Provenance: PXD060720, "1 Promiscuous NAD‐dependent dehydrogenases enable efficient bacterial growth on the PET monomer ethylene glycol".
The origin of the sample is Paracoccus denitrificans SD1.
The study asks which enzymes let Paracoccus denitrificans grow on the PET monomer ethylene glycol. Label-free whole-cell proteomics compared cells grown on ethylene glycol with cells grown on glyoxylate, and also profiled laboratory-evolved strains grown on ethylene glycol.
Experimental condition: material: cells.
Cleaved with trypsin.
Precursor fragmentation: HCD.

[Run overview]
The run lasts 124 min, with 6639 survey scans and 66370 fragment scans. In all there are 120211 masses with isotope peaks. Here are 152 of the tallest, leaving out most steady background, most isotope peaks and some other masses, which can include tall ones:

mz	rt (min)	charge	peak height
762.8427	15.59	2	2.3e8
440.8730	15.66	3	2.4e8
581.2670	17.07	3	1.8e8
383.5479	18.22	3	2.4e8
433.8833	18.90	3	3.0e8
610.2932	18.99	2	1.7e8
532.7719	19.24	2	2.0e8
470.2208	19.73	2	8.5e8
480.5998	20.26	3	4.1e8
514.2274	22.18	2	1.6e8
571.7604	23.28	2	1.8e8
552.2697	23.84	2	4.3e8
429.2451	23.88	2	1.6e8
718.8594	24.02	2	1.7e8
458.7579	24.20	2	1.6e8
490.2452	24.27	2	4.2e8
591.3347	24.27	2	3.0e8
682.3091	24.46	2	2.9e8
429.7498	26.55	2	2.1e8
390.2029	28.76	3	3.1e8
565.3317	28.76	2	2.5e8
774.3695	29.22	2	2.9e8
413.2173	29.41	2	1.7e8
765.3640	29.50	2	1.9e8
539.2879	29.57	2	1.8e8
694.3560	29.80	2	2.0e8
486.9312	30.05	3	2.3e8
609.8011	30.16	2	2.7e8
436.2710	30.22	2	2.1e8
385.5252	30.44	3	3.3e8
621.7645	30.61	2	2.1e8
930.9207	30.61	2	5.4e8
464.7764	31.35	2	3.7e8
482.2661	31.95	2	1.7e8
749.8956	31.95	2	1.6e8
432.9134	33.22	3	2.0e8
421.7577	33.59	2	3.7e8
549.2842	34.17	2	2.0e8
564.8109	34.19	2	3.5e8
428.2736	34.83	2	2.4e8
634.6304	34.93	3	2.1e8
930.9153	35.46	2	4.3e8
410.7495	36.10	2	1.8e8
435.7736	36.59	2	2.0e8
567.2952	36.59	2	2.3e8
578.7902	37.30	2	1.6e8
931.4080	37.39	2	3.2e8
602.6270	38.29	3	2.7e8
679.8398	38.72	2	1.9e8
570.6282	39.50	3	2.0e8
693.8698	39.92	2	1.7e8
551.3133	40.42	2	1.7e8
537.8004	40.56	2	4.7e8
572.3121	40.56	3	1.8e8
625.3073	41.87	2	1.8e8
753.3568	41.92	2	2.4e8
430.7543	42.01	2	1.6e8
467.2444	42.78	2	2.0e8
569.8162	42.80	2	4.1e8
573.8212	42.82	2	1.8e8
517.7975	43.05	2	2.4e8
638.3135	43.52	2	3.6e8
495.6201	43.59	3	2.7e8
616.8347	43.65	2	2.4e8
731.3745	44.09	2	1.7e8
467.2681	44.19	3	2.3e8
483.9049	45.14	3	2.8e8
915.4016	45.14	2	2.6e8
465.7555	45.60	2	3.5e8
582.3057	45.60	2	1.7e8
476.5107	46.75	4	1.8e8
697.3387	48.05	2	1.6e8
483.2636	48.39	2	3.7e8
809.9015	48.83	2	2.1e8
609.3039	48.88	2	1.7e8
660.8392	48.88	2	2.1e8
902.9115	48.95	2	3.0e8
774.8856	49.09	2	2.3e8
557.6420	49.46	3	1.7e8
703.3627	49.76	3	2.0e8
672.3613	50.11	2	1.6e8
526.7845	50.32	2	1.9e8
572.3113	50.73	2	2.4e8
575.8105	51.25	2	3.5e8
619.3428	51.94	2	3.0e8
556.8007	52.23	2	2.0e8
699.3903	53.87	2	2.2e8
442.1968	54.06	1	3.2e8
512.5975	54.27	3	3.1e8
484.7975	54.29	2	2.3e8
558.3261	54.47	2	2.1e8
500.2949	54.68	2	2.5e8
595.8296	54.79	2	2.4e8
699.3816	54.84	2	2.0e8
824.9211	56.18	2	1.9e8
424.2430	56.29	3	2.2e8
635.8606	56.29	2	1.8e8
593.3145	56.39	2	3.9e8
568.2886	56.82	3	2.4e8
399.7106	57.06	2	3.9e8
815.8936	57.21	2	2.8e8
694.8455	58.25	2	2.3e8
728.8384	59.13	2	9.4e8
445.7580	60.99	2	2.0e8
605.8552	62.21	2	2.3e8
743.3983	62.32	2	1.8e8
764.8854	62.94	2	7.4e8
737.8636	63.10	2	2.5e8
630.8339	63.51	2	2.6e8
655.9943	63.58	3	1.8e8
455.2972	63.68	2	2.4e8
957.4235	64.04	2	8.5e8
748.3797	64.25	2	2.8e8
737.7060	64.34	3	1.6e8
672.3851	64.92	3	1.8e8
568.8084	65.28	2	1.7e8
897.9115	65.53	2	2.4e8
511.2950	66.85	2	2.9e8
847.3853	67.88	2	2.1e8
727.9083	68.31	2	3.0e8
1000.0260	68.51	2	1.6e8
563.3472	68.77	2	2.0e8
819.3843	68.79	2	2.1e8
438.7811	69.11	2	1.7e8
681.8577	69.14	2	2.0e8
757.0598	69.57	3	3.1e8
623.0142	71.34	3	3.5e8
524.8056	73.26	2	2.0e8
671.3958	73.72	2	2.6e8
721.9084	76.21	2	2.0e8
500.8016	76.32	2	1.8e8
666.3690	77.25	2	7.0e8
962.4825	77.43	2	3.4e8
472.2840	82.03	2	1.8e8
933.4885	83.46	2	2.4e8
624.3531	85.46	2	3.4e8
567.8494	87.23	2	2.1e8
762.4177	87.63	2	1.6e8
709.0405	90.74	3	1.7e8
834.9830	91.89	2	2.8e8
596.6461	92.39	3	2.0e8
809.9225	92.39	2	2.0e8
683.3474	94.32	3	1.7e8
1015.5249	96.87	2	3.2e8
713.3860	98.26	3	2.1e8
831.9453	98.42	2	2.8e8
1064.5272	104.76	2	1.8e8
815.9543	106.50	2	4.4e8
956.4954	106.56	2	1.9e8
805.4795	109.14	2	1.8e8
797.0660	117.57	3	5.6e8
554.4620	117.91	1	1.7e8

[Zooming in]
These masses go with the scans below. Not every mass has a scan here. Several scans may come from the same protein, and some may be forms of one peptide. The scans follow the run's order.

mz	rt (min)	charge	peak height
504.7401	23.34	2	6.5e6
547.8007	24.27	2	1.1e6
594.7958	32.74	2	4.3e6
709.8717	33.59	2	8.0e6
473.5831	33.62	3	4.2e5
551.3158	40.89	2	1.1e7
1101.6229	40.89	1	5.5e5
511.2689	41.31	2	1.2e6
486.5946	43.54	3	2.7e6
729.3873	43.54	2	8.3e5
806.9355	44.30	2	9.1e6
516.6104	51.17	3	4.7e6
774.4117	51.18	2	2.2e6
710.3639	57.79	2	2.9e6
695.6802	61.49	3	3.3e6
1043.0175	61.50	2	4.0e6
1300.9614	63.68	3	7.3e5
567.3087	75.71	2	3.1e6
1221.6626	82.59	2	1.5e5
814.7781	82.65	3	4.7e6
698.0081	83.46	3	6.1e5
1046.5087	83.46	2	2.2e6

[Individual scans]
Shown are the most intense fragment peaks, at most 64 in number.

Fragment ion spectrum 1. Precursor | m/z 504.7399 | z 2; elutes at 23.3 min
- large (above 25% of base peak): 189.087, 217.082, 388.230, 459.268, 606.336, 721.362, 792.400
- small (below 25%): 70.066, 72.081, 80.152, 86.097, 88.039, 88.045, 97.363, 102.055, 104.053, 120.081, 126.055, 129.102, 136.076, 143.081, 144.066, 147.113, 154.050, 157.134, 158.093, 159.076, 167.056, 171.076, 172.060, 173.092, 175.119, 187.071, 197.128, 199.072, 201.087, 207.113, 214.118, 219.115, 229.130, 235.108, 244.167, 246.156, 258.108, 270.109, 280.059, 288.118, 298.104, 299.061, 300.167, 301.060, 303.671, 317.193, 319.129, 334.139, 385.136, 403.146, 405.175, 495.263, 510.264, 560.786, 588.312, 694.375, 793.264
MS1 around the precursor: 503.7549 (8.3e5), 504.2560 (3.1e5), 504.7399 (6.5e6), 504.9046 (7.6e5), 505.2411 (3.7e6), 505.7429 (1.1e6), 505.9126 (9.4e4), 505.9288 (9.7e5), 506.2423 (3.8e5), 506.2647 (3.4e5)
ID: SEADFAAAAR - very high
Annotation:
217.08: b(2)
189.09: a(2)
792.40: y(8)
459.27: y(5)
721.36: y(7)
606.34: y(6)
388.23: y(4)
120.08: F immonium
175.12: y(1)
288.12: b(3)
317.19: y(3)
403.15: b(4)
187.07: internal-AD
334.14: internal-ADF
246.16: y(2)
102.06: E immonium
385.14: b(4)-H2O
159.08: internal-AD-CO
158.09: y(1)-NH3
270.11: b(3)-H2O
199.07: b(2)-H2O
229.13: y(2)-NH3
88.04: D immonium
201.09: internal-EA
219.12: internal-FA
300.17: y(3)-NH3
303.67: y(6)++
143.08: internal-AA
405.18: internal-ADFA
173.09: internal-EA-CO
214.12: internal-AAA

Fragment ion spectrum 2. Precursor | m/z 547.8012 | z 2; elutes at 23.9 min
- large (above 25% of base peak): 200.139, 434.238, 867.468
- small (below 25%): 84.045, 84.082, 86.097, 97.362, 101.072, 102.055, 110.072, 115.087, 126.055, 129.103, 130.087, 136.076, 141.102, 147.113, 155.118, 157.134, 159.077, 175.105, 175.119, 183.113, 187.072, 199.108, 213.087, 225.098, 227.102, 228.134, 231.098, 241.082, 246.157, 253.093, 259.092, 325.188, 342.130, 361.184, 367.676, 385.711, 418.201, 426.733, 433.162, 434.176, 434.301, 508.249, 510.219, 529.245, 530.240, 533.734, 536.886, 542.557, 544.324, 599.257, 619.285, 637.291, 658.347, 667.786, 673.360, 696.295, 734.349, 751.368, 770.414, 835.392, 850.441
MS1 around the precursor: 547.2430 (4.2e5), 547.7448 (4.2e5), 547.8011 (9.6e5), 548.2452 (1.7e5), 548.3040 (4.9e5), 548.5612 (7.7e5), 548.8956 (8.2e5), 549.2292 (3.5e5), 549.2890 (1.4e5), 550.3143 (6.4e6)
ID: NLPPEQIQR - very high
Annotation:
434.24: y(7)++
200.14: a(2)
867.47: y(7)
175.12: y(1)
86.10: L/I immonium
770.41: y(6)
385.71: y(6)++
227.10: internal-PE
228.13: b(2)
84.05: E-H2O immonium
199.11: internal-PE-CO
102.06: E immonium
544.32: y(4)
673.36: y(5)
325.19: b(3)
101.07: Q immonium
850.44: y(7)-NH3
Likely interfering peptide: EETPEFADR, charge 2, m/z 547.24; its peaks: b(2) 259.09, y(3) 361.18, y(4) 508.25, y(5) 637.29, y(6) 734.35, y(7) 835.39

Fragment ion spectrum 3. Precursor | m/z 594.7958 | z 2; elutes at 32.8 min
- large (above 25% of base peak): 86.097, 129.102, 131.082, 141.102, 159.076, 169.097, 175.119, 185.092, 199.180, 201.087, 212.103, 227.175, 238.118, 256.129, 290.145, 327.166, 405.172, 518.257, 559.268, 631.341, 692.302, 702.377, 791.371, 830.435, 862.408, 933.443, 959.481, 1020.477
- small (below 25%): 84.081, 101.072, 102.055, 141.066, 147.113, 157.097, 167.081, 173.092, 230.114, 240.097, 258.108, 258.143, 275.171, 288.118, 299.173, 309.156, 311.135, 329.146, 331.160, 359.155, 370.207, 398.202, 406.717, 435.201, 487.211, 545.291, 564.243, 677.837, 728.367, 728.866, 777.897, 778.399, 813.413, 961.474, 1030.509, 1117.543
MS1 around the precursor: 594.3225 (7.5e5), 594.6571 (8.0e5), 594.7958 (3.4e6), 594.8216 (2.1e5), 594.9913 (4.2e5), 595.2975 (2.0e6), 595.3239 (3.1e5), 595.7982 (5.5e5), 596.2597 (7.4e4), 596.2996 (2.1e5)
ID: ASAEQALIDDR - very high
Annotation:
702.38: y(6)
212.10: b(3)-H2O
631.34: y(5)
175.12: y(1)
290.15: y(2)
518.26: y(4)
830.44: y(7)
86.10: L/I immonium
199.18: internal-LI-CO
405.17: y(3)
159.08: b(2)
201.09: internal-AE
959.48: y(8)
227.18: internal-LI
131.08: a(2)
230.11: b(3)
1030.51: y(9)
813.41: y(7)-NH3
359.16: b(4)
141.07: b(2)-H2O
101.07: Q immonium
258.11: internal-EQ
331.16: a(4)
173.09: internal-AE-CO
240.10: internal-EQ-H2O
329.15: internal-AEQ
311.14: internal-AEQ-H2O
406.72: y(7)-H2O++
288.12: internal-SAE
487.21: b(5)
1117.54: y(10)
102.06: E immonium

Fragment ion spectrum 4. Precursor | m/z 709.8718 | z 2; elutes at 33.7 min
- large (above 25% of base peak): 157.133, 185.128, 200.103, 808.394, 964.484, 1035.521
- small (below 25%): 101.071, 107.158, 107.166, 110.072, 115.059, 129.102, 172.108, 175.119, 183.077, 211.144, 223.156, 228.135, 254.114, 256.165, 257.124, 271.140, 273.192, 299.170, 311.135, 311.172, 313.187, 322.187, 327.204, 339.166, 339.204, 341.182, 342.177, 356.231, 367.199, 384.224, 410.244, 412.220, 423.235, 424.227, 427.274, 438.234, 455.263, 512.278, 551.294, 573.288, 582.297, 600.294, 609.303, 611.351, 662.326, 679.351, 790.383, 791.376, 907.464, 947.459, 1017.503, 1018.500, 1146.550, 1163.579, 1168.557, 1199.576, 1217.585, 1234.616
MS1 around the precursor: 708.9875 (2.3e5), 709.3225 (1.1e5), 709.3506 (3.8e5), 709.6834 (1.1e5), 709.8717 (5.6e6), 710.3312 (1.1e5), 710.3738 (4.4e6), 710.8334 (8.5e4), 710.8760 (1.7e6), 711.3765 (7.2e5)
ID: ALAQAGVEQQTFR - very high
Annotation:
964.48: y(8)
1035.52: y(9)
185.13: b(2)
808.39: y(6)
157.13: a(2)
200.10: internal-AQ
256.17: b(3)
679.35: y(5)
573.29: y(10)-H2O++
907.46: y(7)
1234.62: y(11)
1163.58: y(10)
271.14: internal-AQA
384.22: b(4)
101.07: Q immonium
175.12: y(1)
423.24: y(3)
551.29: y(4)
1146.55: y(10)-NH3
313.19: internal-LAQ
322.19: y(2)
455.26: b(5)
172.11: internal-AQ-CO
367.20: b(4)-NH3
356.23: a(4)
790.38: y(6)-H2O
1018.50: y(9)-NH3
582.30: y(10)++
512.28: b(6)
947.46: y(8)-NH3
1017.50: y(9)-H2O
609.30: y(11)-NH3++
438.23: b(5)-NH3
257.12: internal-QQ
1217.59: y(11)-NH3
611.35: b(7)
662.33: y(5)-NH3
228.14: internal-AGV

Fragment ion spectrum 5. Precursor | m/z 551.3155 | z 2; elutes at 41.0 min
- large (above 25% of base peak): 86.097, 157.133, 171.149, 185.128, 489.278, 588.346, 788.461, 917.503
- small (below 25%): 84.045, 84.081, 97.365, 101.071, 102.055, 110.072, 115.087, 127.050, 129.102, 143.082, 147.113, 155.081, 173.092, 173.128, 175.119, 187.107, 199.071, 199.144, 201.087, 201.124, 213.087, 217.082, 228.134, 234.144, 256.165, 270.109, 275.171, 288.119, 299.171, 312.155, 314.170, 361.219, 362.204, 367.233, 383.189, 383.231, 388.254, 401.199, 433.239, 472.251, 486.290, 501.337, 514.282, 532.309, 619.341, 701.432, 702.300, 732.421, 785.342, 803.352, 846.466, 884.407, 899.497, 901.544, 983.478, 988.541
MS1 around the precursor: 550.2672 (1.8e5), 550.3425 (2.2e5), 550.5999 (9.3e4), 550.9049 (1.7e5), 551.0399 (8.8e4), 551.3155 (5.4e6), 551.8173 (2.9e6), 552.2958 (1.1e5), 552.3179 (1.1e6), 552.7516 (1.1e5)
ID: LAESLVQSVR - very high
Annotation:
86.10: L/I immonium
185.13: b(2)
157.13: a(2)
917.50: y(8)
588.35: y(5)
788.46: y(7)
489.28: y(4)
988.54: y(9)
173.09: internal-AE-CO
201.09: internal-AE
701.43: y(6)
361.22: y(3)
102.06: E immonium
175.12: y(1)
228.13: internal-VQ
314.17: b(3)
173.13: internal-SL-CO
383.19: b(4)-H2O
84.05: E-H2O immonium
101.07: Q immonium
899.50: y(8)-H2O
401.20: b(4)
201.12: internal-SL
288.12: internal-AES
472.25: y(4)-NH3
199.07: internal-ES-H2O
270.11: internal-AES-H2O
217.08: internal-ES
486.29: a(5)
187.11: internal-SV
514.28: b(5)

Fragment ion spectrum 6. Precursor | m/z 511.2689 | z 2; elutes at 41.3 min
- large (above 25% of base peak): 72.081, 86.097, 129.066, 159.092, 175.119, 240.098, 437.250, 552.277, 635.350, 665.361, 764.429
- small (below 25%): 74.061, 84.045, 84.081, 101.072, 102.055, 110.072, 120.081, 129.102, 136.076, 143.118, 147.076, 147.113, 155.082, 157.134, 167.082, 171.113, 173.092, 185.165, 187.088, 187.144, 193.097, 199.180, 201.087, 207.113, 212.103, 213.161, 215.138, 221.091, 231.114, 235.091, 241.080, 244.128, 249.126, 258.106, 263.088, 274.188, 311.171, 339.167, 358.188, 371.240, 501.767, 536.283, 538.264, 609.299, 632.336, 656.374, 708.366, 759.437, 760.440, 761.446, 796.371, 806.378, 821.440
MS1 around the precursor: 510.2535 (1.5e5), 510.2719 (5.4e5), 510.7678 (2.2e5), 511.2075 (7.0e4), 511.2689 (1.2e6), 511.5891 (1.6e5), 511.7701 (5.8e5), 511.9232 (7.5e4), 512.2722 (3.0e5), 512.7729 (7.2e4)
ID: EQVLDYVR - very high
Annotation:
86.10: L/I immonium
72.08: V immonium
665.36: y(5)
240.10: b(2)-H2O
552.28: y(4)
764.43: y(6)
437.25: y(3)
175.12: y(1)
258.11: b(2)
102.06: a(1)
84.05: E-H2O immonium
136.08: Y immonium
339.17: b(3)-H2O
185.17: internal-VL-CO
241.08: b(2)-NH3
101.07: Q immonium
213.16: internal-VL
274.19: y(2)

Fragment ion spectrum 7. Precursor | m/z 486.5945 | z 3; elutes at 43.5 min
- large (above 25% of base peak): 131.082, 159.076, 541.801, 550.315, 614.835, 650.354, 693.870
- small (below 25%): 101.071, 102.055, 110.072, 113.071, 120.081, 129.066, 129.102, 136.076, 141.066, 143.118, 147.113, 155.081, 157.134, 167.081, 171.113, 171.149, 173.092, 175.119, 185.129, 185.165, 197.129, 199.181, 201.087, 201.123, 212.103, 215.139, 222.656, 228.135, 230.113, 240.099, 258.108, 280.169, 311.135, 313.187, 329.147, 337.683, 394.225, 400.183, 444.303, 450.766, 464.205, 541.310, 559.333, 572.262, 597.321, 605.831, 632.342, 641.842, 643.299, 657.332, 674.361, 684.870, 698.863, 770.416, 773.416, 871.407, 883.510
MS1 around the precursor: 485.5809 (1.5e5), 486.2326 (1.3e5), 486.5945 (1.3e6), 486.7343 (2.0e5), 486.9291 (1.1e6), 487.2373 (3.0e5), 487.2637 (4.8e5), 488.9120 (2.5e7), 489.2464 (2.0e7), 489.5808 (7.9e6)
Relative to scan 3, this peptide measures about 269.18 Da heavier. Recurring here: scan 3's b(2), b(3) and y(1). Moved by the same mass: scan 3's y(2) to 559.33 (y(4) here), y(3) to 674.36 (y(5) here).
ID: ASAEQALIDDRLR - very high
Annotation:
650.35: y(11)++
693.87: y(12)++
614.84: y(10)++
550.32: y(9)++
131.08: a(2)
159.08: b(2)
541.80: y(9)-NH3++
280.17: y(4)++
175.12: y(1)
605.83: y(10)-H2O++
450.77: y(7)++
212.10: b(3)-H2O
444.30: y(3)
201.09: internal-AE
173.09: internal-AE-CO
394.23: y(6)++
102.06: E immonium
657.33: y(5)-NH3
329.15: internal-AEQ
141.07: b(2)-H2O
101.07: Q immonium
559.33: y(4)
337.68: y(5)++
770.42: y(6)-NH3
684.87: y(12)-H2O++
222.66: y(3)++
240.10: internal-EQ-H2O
258.11: internal-EQ
311.14: internal-AEQ-H2O
400.18: internal-AEQA
157.13: internal-AL-CO
313.19: internal-QAL
185.13: internal-AL
641.84: y(11)-NH3++
230.11: b(3)
674.36: y(5)

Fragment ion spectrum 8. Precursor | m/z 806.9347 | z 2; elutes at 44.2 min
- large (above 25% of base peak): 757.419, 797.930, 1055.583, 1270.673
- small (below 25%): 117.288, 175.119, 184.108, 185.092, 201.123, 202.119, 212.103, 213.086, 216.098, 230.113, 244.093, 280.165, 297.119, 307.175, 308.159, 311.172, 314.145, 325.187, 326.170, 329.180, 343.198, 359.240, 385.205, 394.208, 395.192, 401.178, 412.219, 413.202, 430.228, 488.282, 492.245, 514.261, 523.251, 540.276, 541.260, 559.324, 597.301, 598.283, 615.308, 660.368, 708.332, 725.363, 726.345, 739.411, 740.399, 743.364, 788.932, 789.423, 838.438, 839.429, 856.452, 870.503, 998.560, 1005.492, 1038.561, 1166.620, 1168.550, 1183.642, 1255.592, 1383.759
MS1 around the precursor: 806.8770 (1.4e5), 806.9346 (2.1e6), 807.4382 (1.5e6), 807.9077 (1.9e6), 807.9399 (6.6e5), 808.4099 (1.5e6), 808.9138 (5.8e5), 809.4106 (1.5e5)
ID: QTLSQGQIPTAEAIR - very high
Annotation:
757.42: y(7)
1055.58: y(10)
797.93: parent-H2O++
1270.67: y(12)
870.50: y(8)
230.11: b(2)
1183.64: y(11)
1383.76: y(13)
998.56: y(9)
325.19: b(3)-H2O
212.10: b(2)-H2O
175.12: y(1)
359.24: y(3)
598.28: b(6)-NH3
413.20: b(4)-NH3
343.20: b(3)
412.22: b(4)-H2O
839.43: b(8)-NH3
216.10: internal-SQ
430.23: b(4)
838.44: b(8)-H2O
326.17: b(3)-NH3
615.31: b(6)
540.28: b(5)-H2O
1166.62: y(11)-NH3
202.12: a(2)
726.35: b(7)-NH3
488.28: y(4)
725.36: b(7)-H2O
541.26: b(5)-NH3
743.36: b(7)
660.37: y(6)
329.18: internal-LSQ
401.18: internal-SQGQ
314.15: internal-QGQ
597.30: b(6)-H2O
385.21: internal-AEAI
311.17: internal-LSQ-H2O
213.09: b(2)-NH3
559.32: y(5)
1038.56: y(10)-NH3
739.41: y(7)-H2O
740.40: y(7)-NH3
856.45: b(8)
201.12: internal-LS

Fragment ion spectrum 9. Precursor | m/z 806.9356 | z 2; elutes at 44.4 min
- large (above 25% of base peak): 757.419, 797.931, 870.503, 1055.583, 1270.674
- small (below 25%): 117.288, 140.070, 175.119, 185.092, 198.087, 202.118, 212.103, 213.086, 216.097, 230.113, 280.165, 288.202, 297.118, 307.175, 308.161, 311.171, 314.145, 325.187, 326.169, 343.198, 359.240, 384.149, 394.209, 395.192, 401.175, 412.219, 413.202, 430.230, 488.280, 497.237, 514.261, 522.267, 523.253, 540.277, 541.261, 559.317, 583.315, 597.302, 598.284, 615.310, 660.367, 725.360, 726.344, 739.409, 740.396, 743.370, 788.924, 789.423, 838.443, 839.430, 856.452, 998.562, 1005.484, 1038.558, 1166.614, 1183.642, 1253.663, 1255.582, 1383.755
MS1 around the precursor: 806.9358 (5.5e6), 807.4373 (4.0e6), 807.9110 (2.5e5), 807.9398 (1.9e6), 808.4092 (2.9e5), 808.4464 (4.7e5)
The same precursor as scan 8 and at about the same time. Recurring here: that scan's y(6), y(7), y(8), y(9), y(10), y(11), y(12) and y(13).
ID: QTLSQGQIPTAEAIR - very high
Annotation:
757.42: y(7)
1055.58: y(10)
797.93: parent-H2O++
1270.67: y(12)
870.50: y(8)
230.11: b(2)
1183.64: y(11)
212.10: b(2)-H2O
1383.76: y(13)
325.19: b(3)-H2O
998.56: y(9)
343.20: b(3)
175.12: y(1)
359.24: y(3)
413.20: b(4)-NH3
412.22: b(4)-H2O
598.28: b(6)-NH3
838.44: b(8)-H2O
216.10: internal-SQ
839.43: b(8)-NH3
540.28: b(5)-H2O
1166.61: y(11)-NH3
326.17: b(3)-NH3
726.34: b(7)-NH3
725.36: b(7)-H2O
314.15: internal-QGQ
401.18: internal-SQGQ
430.23: b(4)
202.12: a(2)
660.37: y(6)
559.32: y(5)
488.28: y(4)
541.26: b(5)-NH3
597.30: b(6)-H2O
615.31: b(6)
213.09: b(2)-NH3
583.32: y(11)-H2O++
743.37: b(7)
740.40: y(7)-NH3
288.20: y(2)
1038.56: y(10)-NH3
856.45: b(8)
198.09: internal-SQ-H2O
739.41: y(7)-H2O

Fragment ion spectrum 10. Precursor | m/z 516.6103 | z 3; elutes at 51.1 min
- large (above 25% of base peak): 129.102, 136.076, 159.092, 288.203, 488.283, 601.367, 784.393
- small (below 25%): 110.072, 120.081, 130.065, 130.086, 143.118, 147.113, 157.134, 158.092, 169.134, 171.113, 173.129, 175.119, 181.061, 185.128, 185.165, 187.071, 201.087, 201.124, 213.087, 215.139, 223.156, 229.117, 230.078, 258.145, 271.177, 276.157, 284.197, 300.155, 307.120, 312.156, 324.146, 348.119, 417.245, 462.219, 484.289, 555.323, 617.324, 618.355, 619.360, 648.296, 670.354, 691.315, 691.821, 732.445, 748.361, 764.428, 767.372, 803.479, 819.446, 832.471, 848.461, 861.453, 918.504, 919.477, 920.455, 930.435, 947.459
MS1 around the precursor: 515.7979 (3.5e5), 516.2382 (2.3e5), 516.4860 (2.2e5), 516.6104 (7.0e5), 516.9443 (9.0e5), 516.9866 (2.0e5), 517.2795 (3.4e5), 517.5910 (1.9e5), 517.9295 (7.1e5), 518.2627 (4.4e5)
ID: KVGQAADNYLAELR - very high
Annotation:
136.08: Y immonium
488.28: y(4)
601.37: y(5)
288.20: y(2)
784.39: b(8)
175.12: y(1)
417.25: y(3)
947.46: b(9)
157.13: internal-LA-CO
670.35: b(7)
185.13: internal-LA
484.29: b(5)
767.37: b(8)-NH3
555.32: b(6)
764.43: y(6)
271.18: y(2)-NH3
158.09: y(1)-NH3
930.44: b(9)-NH3
187.07: internal-AD
861.45: y(7)-NH3
230.08: internal-DN
201.09: internal-AE

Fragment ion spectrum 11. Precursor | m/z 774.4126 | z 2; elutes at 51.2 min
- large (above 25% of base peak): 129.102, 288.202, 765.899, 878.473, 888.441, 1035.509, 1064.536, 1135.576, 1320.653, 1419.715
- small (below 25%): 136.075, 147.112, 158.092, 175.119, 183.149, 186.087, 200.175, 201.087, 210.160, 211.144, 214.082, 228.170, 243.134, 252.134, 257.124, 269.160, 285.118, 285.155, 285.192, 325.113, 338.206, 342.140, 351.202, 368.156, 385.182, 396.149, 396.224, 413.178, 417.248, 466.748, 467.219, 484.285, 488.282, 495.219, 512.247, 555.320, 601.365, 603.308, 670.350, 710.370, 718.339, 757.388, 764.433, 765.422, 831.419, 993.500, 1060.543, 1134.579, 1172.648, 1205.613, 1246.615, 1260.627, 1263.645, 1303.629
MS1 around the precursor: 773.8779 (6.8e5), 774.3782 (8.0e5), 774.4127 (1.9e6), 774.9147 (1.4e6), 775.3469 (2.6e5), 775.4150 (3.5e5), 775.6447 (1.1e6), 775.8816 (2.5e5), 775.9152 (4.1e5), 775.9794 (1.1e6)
Same neutral mass as scan 10, at another charge and at about the same time. The peaks in common include that scan's b(6), b(7), y(1), y(2), y(3), y(4), y(5) and y(6).
ID: KVGQAADNYLAELR - very high
Annotation:
1320.65: y(12)
1135.58: y(10)
1064.54: y(9)
288.20: y(2)
765.90: parent-NH3++
878.47: y(7)
1419.72: y(13)
488.28: y(4)
993.50: y(8)
175.12: y(1)
228.17: b(2)
186.09: internal-GQ
670.35: b(7)
601.37: y(5)
1260.63: b(12)
417.25: y(3)
285.16: internal-VGQ
764.43: y(6)
243.13: internal-EL
1263.65: y(11)
257.12: internal-GQA
136.08: Y immonium
396.22: b(4)-NH3
484.29: b(5)
201.09: internal-AE
210.16: b(2)-H2O
555.32: b(6)
1303.63: y(12)-NH3
211.14: b(2)-NH3
200.18: a(2)
1060.54: b(10)
158.09: y(1)-NH3
1246.62: y(11)-NH3
710.37: y(13)++
285.19: b(3)

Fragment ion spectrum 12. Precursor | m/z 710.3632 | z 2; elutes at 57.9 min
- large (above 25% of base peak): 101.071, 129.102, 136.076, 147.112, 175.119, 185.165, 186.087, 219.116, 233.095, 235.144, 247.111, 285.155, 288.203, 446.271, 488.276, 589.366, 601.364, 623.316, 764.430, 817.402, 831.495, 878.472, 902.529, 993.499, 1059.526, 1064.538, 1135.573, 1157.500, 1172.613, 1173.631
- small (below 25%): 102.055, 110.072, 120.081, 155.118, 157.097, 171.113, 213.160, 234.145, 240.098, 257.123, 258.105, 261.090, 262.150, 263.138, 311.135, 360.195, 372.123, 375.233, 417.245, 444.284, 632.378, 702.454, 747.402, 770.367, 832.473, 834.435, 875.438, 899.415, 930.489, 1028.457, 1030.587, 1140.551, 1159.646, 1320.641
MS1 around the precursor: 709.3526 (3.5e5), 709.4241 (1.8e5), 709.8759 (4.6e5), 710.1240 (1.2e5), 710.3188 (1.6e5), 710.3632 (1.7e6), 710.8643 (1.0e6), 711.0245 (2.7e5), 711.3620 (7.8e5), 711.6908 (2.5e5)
Against scan 10, this peptide measures about 128.10 Da lighter. Recurring here: scan 10's y(1), y(2), y(3), y(5) and y(6).
ID: VGQAADNYLAELR - very high
Annotation:
136.08: Y immonium
1064.54: y(9)
1135.57: y(10)
993.50: y(8)
285.16: b(3)
175.12: y(1)
101.07: Q immonium
129.10: a(2)
601.36: y(5)
288.20: y(2)
878.47: y(7)
623.32: y(11)-H2O++
764.43: y(6)
102.06: E immonium
257.12: internal-GQA
157.10: b(2)
747.40: y(6)-NH3
417.25: y(3)
Likely interfering peptide: EMEQAEITILSR, charge 2, m/z 710.36; its peaks: b(2) 261.09, y(2) 262.15, y(3) 375.23, y(5) 589.37, y(6) 702.45, y(7) 831.50, y(8) 902.53, y(9) 1030.59

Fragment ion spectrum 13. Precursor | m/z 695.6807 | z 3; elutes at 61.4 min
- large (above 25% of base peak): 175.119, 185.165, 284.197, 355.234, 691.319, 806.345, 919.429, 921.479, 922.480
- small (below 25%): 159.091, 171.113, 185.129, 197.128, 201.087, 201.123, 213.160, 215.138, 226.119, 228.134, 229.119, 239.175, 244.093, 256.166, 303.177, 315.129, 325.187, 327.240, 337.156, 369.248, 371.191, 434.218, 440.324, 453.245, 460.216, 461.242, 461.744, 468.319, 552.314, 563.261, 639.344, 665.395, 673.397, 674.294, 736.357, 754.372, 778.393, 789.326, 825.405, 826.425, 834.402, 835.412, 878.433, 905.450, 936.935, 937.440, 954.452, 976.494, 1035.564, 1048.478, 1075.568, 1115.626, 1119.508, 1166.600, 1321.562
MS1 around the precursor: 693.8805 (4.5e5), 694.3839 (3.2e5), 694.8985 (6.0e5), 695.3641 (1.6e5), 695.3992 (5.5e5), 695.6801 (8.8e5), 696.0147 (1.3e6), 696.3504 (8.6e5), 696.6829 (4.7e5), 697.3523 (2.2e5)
ID: LVPQVQVSDAELDQEMQR - very high
Annotation:
806.35: y(6)
919.43: y(7)
185.17: a(2)
691.32: y(5)
175.12: y(1)
563.26: y(4)
453.25: internal-PQVQ
434.22: y(3)
552.31: internal-PQVQV
325.19: internal-VPQ
213.16: b(2)
303.18: y(2)
674.29: y(5)-NH3
1048.48: y(8)
789.33: y(6)-NH3
1321.56: y(11)
665.40: b(6)
1166.60: b(11)
639.34: internal-PQVQVS
337.16: y(5)-H2O++
1119.51: y(9)
936.94: y(16)++
460.22: y(7)++
Likely interfering peptide: AVLAIPGPSPVPDR, charge 2, m/z 694.90; its peaks: b(2) 171.11, b(3) 284.20, b(4) 355.23, b(5) 468.32, y(9) 921.48

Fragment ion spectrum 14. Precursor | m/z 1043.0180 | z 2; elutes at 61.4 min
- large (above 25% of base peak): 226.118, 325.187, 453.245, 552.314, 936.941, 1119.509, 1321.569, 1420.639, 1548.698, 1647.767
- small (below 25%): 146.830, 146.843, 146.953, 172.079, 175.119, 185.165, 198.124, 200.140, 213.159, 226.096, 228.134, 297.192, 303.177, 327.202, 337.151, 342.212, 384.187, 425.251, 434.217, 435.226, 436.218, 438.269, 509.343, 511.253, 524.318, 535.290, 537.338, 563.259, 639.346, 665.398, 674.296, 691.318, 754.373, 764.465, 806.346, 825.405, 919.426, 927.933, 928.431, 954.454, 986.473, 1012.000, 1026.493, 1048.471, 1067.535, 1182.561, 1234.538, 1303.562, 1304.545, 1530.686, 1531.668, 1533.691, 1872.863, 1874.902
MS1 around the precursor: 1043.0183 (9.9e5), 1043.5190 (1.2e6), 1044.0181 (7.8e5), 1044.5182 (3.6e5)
Same neutral mass as scan 13, at another charge and at about the same time. Shared peaks include scan 13's y(4), y(5), y(6), y(7), y(8), y(9), y(11) and y(16)++.
ID: LVPQVQVSDAELDQEMQR - very high
Annotation:
936.94: y(16)++
226.12: internal-PQ
1321.57: y(11)
325.19: internal-VPQ
453.25: internal-PQVQ
1548.70: y(13)
1647.77: y(14)
1420.64: y(12)
552.31: internal-PQVQV
1119.51: y(9)
928.43: y(16)-NH3++
691.32: y(5)
919.43: y(7)
1234.54: y(10)
1531.67: y(13)-NH3
1048.47: y(8)
806.35: y(6)
434.22: y(3)
185.17: a(2)
1872.86: y(16)
175.12: y(1)
198.12: internal-PQ-CO
563.26: y(4)
228.13: internal-QV
927.93: y(16)-H2O++
1530.69: y(13)-H2O
764.47: b(7)
537.34: b(5)
665.40: b(6)
213.16: b(2)
639.35: internal-PQVQVS
986.47: y(17)++
438.27: b(4)
303.18: y(2)
327.20: internal-VQV
674.30: y(5)-NH3
1304.55: y(11)-NH3
1303.56: y(11)-H2O
200.14: internal-QV-CO
509.34: a(5)

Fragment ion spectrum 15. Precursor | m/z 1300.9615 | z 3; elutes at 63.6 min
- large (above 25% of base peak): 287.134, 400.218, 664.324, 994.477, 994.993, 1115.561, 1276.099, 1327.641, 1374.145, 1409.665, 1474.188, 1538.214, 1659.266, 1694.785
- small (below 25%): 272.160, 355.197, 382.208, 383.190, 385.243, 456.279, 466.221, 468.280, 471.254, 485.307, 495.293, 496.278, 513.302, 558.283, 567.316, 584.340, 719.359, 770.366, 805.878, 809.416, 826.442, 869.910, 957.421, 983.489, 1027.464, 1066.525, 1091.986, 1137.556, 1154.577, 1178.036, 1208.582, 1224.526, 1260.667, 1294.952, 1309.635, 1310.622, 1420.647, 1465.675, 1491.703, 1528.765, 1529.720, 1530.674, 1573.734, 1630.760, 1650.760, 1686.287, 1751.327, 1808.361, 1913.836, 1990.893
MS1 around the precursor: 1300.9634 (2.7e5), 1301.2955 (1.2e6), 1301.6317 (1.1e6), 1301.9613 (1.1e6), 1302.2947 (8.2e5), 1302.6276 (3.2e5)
ID: QSALLAGNAQEAPVPVTAEGEEGAAPDPDALPDREQMR - very high
Annotation:
1327.64: y(11)
1374.15: y(26)++
664.32: y(11)++
1659.27: y(32)++
1694.79: y(33)++
1409.67: y(27)++
1474.19: y(28)++
287.13: b(3)
1538.21: y(29)++
1115.56: y(9)
400.22: b(4)
1294.95: parent-H2O+++
1573.73: y(30)++
383.19: b(4)-NH3
809.42: b(9)-NH3
558.28: y(9)++
496.28: b(5)-NH3
1751.33: y(34)++
770.37: y(13)++
1630.76: y(31)++
719.36: y(5)
513.30: b(5)
1178.04: y(22)++
385.24: internal-SALL
567.32: b(6)-NH3
1309.64: y(11)-H2O
1465.68: y(28)-NH3++
466.22: y(7)++
1137.56: b(12)-NH3
272.16: internal-SAL
1027.46: y(19)++
1310.62: y(11)-NH3
1154.58: b(12)
805.88: y(14)++
584.34: b(6)
869.91: y(16)++
382.21: b(4)-H2O
1650.76: y(32)-NH3++
826.44: b(9)
495.29: b(5)-H2O
1091.99: y(20)++
485.31: a(5)

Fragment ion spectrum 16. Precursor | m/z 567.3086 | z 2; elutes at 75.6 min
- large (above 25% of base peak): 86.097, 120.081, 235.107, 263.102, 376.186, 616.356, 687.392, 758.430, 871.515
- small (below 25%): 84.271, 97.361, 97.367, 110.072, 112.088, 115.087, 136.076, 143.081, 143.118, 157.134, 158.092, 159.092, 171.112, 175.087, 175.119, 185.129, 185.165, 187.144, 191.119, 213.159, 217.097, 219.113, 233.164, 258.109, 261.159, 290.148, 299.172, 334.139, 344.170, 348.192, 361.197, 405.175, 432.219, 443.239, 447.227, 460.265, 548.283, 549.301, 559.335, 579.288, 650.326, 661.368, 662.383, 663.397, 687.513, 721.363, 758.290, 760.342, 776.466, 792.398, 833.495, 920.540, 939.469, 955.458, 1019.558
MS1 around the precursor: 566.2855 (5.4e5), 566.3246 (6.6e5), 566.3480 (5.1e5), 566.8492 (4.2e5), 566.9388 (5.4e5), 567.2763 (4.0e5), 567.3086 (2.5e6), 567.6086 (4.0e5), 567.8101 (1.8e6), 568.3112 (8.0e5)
ID: DFIAAGVVWR - very high
Annotation:
758.43: y(7)
86.10: L/I immonium
235.11: a(2)
263.10: b(2)
687.39: y(6)
616.36: y(5)
120.08: F immonium
871.52: y(8)
376.19: b(3)
175.12: y(1)
185.13: internal-IA
460.27: y(3)
159.09: W immonium
157.13: internal-IA-CO
344.17: y(2)-NH3
447.23: b(4)
559.34: y(4)
361.20: y(2)
233.16: internal-FI-CO
143.08: internal-AA
158.09: y(1)-NH3
299.17: internal-AAGV
348.19: a(3)
115.09: internal-AA-CO
261.16: internal-FI
443.24: y(3)-NH3
112.09: R-NH3 immonium
Likely interfering peptide: GGSDTTAVAFAAAFGAER, charge 3, m/z 566.94; its peaks: y(4) 432.22, y(5) 579.29, y(6) 650.33, y(7) 721.36, b(9) 760.34, y(8) 792.40, y(9) 939.47

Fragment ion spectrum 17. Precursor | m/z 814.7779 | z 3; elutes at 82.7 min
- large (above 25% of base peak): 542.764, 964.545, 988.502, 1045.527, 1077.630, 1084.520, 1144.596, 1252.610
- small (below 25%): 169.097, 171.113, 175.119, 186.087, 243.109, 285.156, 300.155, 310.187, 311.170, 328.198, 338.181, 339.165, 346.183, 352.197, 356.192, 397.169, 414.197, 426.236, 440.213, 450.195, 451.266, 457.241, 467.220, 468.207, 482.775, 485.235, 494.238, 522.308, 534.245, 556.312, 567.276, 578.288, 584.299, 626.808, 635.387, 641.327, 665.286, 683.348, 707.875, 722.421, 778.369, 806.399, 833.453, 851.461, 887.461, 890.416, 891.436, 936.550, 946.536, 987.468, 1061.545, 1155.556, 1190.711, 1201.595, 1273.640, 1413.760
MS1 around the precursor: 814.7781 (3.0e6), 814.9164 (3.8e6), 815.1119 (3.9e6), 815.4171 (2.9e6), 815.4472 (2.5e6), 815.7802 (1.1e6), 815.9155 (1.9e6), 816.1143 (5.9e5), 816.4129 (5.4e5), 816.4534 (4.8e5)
ID: ITHVALSELIIPAPPGQEAQAMR - very high
Annotation:
542.76: y(10)++
1252.61: y(12)
964.55: b(9)
1077.63: b(10)
1084.52: y(10)
851.46: b(8)
987.47: y(9)
534.25: y(10)-NH3++
833.45: b(8)-H2O
1190.71: b(11)
494.24: y(9)++
482.78: b(9)++
635.39: b(6)
485.24: y(9)-H2O++
626.81: y(12)++
522.31: b(5)
169.10: internal-PA
451.27: b(4)
722.42: b(7)
175.12: y(1)
1155.56: y(11)
683.35: y(13)++
890.42: y(8)
352.20: b(3)
426.24: b(8)++
578.29: y(11)++
338.18: internal-THV
171.11: internal-VA
936.55: a(9)
946.54: b(9)-H2O
Likely interfering peptide: ANGLEVGPILMGMGNR, charge 2, m/z 814.92; its peaks: b(2) 186.09, b(3) 243.11, y(3) 346.18, b(4) 356.19, b(7) 641.33, y(6) 665.29, y(7) 778.37, y(9) 988.50, y(10) 1045.53, y(11) 1144.60, y(12) 1273.64

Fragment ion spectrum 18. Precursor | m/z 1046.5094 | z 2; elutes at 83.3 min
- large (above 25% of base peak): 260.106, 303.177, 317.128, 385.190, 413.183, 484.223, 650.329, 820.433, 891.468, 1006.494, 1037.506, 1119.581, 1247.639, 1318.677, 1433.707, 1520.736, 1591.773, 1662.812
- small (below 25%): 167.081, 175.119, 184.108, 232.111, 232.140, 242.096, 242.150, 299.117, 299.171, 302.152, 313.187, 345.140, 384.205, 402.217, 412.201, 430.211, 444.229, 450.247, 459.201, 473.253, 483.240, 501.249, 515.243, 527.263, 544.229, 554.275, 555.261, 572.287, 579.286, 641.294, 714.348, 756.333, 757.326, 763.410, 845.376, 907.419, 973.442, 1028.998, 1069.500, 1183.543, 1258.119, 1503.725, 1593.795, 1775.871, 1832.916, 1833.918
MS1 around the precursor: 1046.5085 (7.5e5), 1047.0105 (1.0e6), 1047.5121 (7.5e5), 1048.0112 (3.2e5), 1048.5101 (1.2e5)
ID: QMGIAASDAQIDAGLAEFAGR - very high
Annotation:
1520.74: y(15)
1006.49: y(10)
1591.77: y(16)
1662.81: y(17)
1119.58: y(11)
891.47: y(9)
484.22: b(5)-NH3
1037.51: parent-H2O++
1318.68: y(13)
413.18: b(4)-NH3
317.13: b(3)
1433.71: y(14)
820.43: y(8)
1247.64: y(12)
650.33: y(6)
260.11: b(2)
303.18: y(3)
450.25: y(4)
555.26: b(6)-NH3
1833.92: y(19) isotope
412.20: b(4)-H2O
232.14: y(2)
430.21: b(4)
579.29: y(5)
1832.92: y(19)
232.11: a(2)
501.25: b(5)
242.15: internal-QI
402.22: a(4)
175.12: y(1)
763.41: y(7)
483.24: b(5)-H2O
345.14: internal-AASD
299.12: b(3)-H2O
572.29: b(6)
845.38: b(9)
302.15: internal-MGI
973.44: b(10)
473.25: a(5)
554.28: b(6)-H2O
756.33: b(8)-H2O
1069.50: b(11)-NH3
242.10: b(2)-H2O
313.19: internal-AQI
757.33: b(8)-NH3
1183.54: b(12)-H2O

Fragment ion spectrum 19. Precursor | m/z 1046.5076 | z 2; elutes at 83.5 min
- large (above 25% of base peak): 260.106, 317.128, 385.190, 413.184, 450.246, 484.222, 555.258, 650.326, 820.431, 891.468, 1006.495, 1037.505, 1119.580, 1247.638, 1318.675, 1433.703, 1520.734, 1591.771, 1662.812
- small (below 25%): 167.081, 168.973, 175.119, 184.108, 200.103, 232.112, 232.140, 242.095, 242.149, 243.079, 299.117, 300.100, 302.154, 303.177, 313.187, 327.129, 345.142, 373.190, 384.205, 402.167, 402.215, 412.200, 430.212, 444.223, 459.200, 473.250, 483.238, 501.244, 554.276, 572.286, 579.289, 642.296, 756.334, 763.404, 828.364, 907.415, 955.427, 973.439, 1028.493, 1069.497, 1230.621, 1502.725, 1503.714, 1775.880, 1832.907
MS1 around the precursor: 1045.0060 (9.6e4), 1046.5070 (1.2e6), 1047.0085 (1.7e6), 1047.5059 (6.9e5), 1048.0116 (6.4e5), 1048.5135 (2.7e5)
The same precursor as scan 18 and at about the same time. Recurring here: scan 18's y(11), y(12), y(13), y(14), y(15), y(16), y(17) and y(19).
ID: QMGIAASDAQIDAGLAEFAGR - very high
Annotation:
1520.73: y(15)
1006.50: y(10)
1662.81: y(17)
1591.77: y(16)
891.47: y(9)
484.22: b(5)-NH3
1037.51: parent-H2O++
1119.58: y(11)
413.18: b(4)-NH3
1318.68: y(13)
317.13: b(3)
1433.70: y(14)
1247.64: y(12)
820.43: y(8)
260.11: b(2)
450.25: y(4)
555.26: b(6)-NH3
650.33: y(6)
430.21: b(4)
1832.91: y(19)
579.29: y(5)
232.14: y(2)
232.11: a(2)
402.22: a(4)
412.20: b(4)-H2O
303.18: y(3)
501.24: b(5)
483.24: b(5)-H2O
756.33: b(8)-H2O
302.15: internal-MGI
345.14: internal-AASD
572.29: b(6)
554.28: b(6)-H2O
175.12: y(1)
299.12: b(3)-H2O
242.15: internal-QI
1503.71: y(15)-NH3
473.25: a(5)
973.44: b(10)
373.19: internal-MGIA
1502.73: y(15)-H2O
242.10: b(2)-H2O
1230.62: y(12)-NH3
313.19: internal-AQI
763.40: y(7)
300.10: b(3)-NH3
1069.50: b(11)-NH3
200.10: internal-AQ
1775.88: y(18)
642.30: b(7)-NH3
955.43: b(10)-H2O
243.08: b(2)-NH3

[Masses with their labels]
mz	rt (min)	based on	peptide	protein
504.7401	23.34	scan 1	SEADFAAAAR	Parvulin-like PPIase (A1B0G6)
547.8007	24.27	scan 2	NLPPEQIQR	Parvulin-like PPIase (A1B0G6)
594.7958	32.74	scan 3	ASAEQALIDDR	Parvulin-like PPIase (A1B0G6)
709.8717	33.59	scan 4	ALAQAGVEQQTFR	Parvulin-like PPIase (A1B0G6)
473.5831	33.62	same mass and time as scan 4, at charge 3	ALAQAGVEQQTFR	Parvulin-like PPIase (A1B0G6)
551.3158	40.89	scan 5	LAESLVQSVR	Parvulin-like PPIase (A1B0G6)
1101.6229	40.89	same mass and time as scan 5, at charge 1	LAESLVQSVR	Parvulin-like PPIase (A1B0G6)
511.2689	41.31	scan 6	EQVLDYVR	Parvulin-like PPIase (A1B0G6)
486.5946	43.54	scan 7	ASAEQALIDDRLR	Parvulin-like PPIase (A1B0G6)
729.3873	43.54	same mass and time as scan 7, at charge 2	ASAEQALIDDRLR	Parvulin-like PPIase (A1B0G6)
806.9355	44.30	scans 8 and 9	QTLSQGQIPTAEAIR	Parvulin-like PPIase (A1B0G6)
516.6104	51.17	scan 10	KVGQAADNYLAELR	Parvulin-like PPIase (A1B0G6)
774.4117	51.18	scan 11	KVGQAADNYLAELR	Parvulin-like PPIase (A1B0G6)
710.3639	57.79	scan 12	VGQAADNYLAELR	Parvulin-like PPIase (A1B0G6)
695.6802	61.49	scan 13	LVPQVQVSDAELDQEMQR	Parvulin-like PPIase (A1B0G6)
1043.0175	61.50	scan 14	LVPQVQVSDAELDQEMQR	Parvulin-like PPIase (A1B0G6)
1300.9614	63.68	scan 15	QSALLAGNAQEAPVPVTAEGEEGAAPDPDALPDREQMR	Parvulin-like PPIase (A1B0G6)
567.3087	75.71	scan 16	DFIAAGVVWR	Parvulin-like PPIase (A1B0G6)
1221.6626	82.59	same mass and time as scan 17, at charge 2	ITHVALSELIIPAPPGQEAQAMR	Parvulin-like PPIase (A1B0G6)
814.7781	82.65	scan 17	ITHVALSELIIPAPPGQEAQAMR	Parvulin-like PPIase (A1B0G6)
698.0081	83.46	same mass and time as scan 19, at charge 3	QMGIAASDAQIDAGLAEFAGR	Parvulin-like PPIase (A1B0G6)
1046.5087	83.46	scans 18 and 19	QMGIAASDAQIDAGLAEFAGR	Parvulin-like PPIase (A1B0G6)

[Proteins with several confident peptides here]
- Scans 1, 2, 3, 4, 5, 6, 7, 8, 9, 10, 11, 12, 13, 14, 15, 16, 17, 18 and 19: 15 peptides of Parvulin-like PPIase (Pden_0899, A1B0G6). These scans cover residues 63-75, 81-101, 112-134, 141-158, 165-207, 273-280, 308-331, 358-395 and 402-415 of its 423 residues.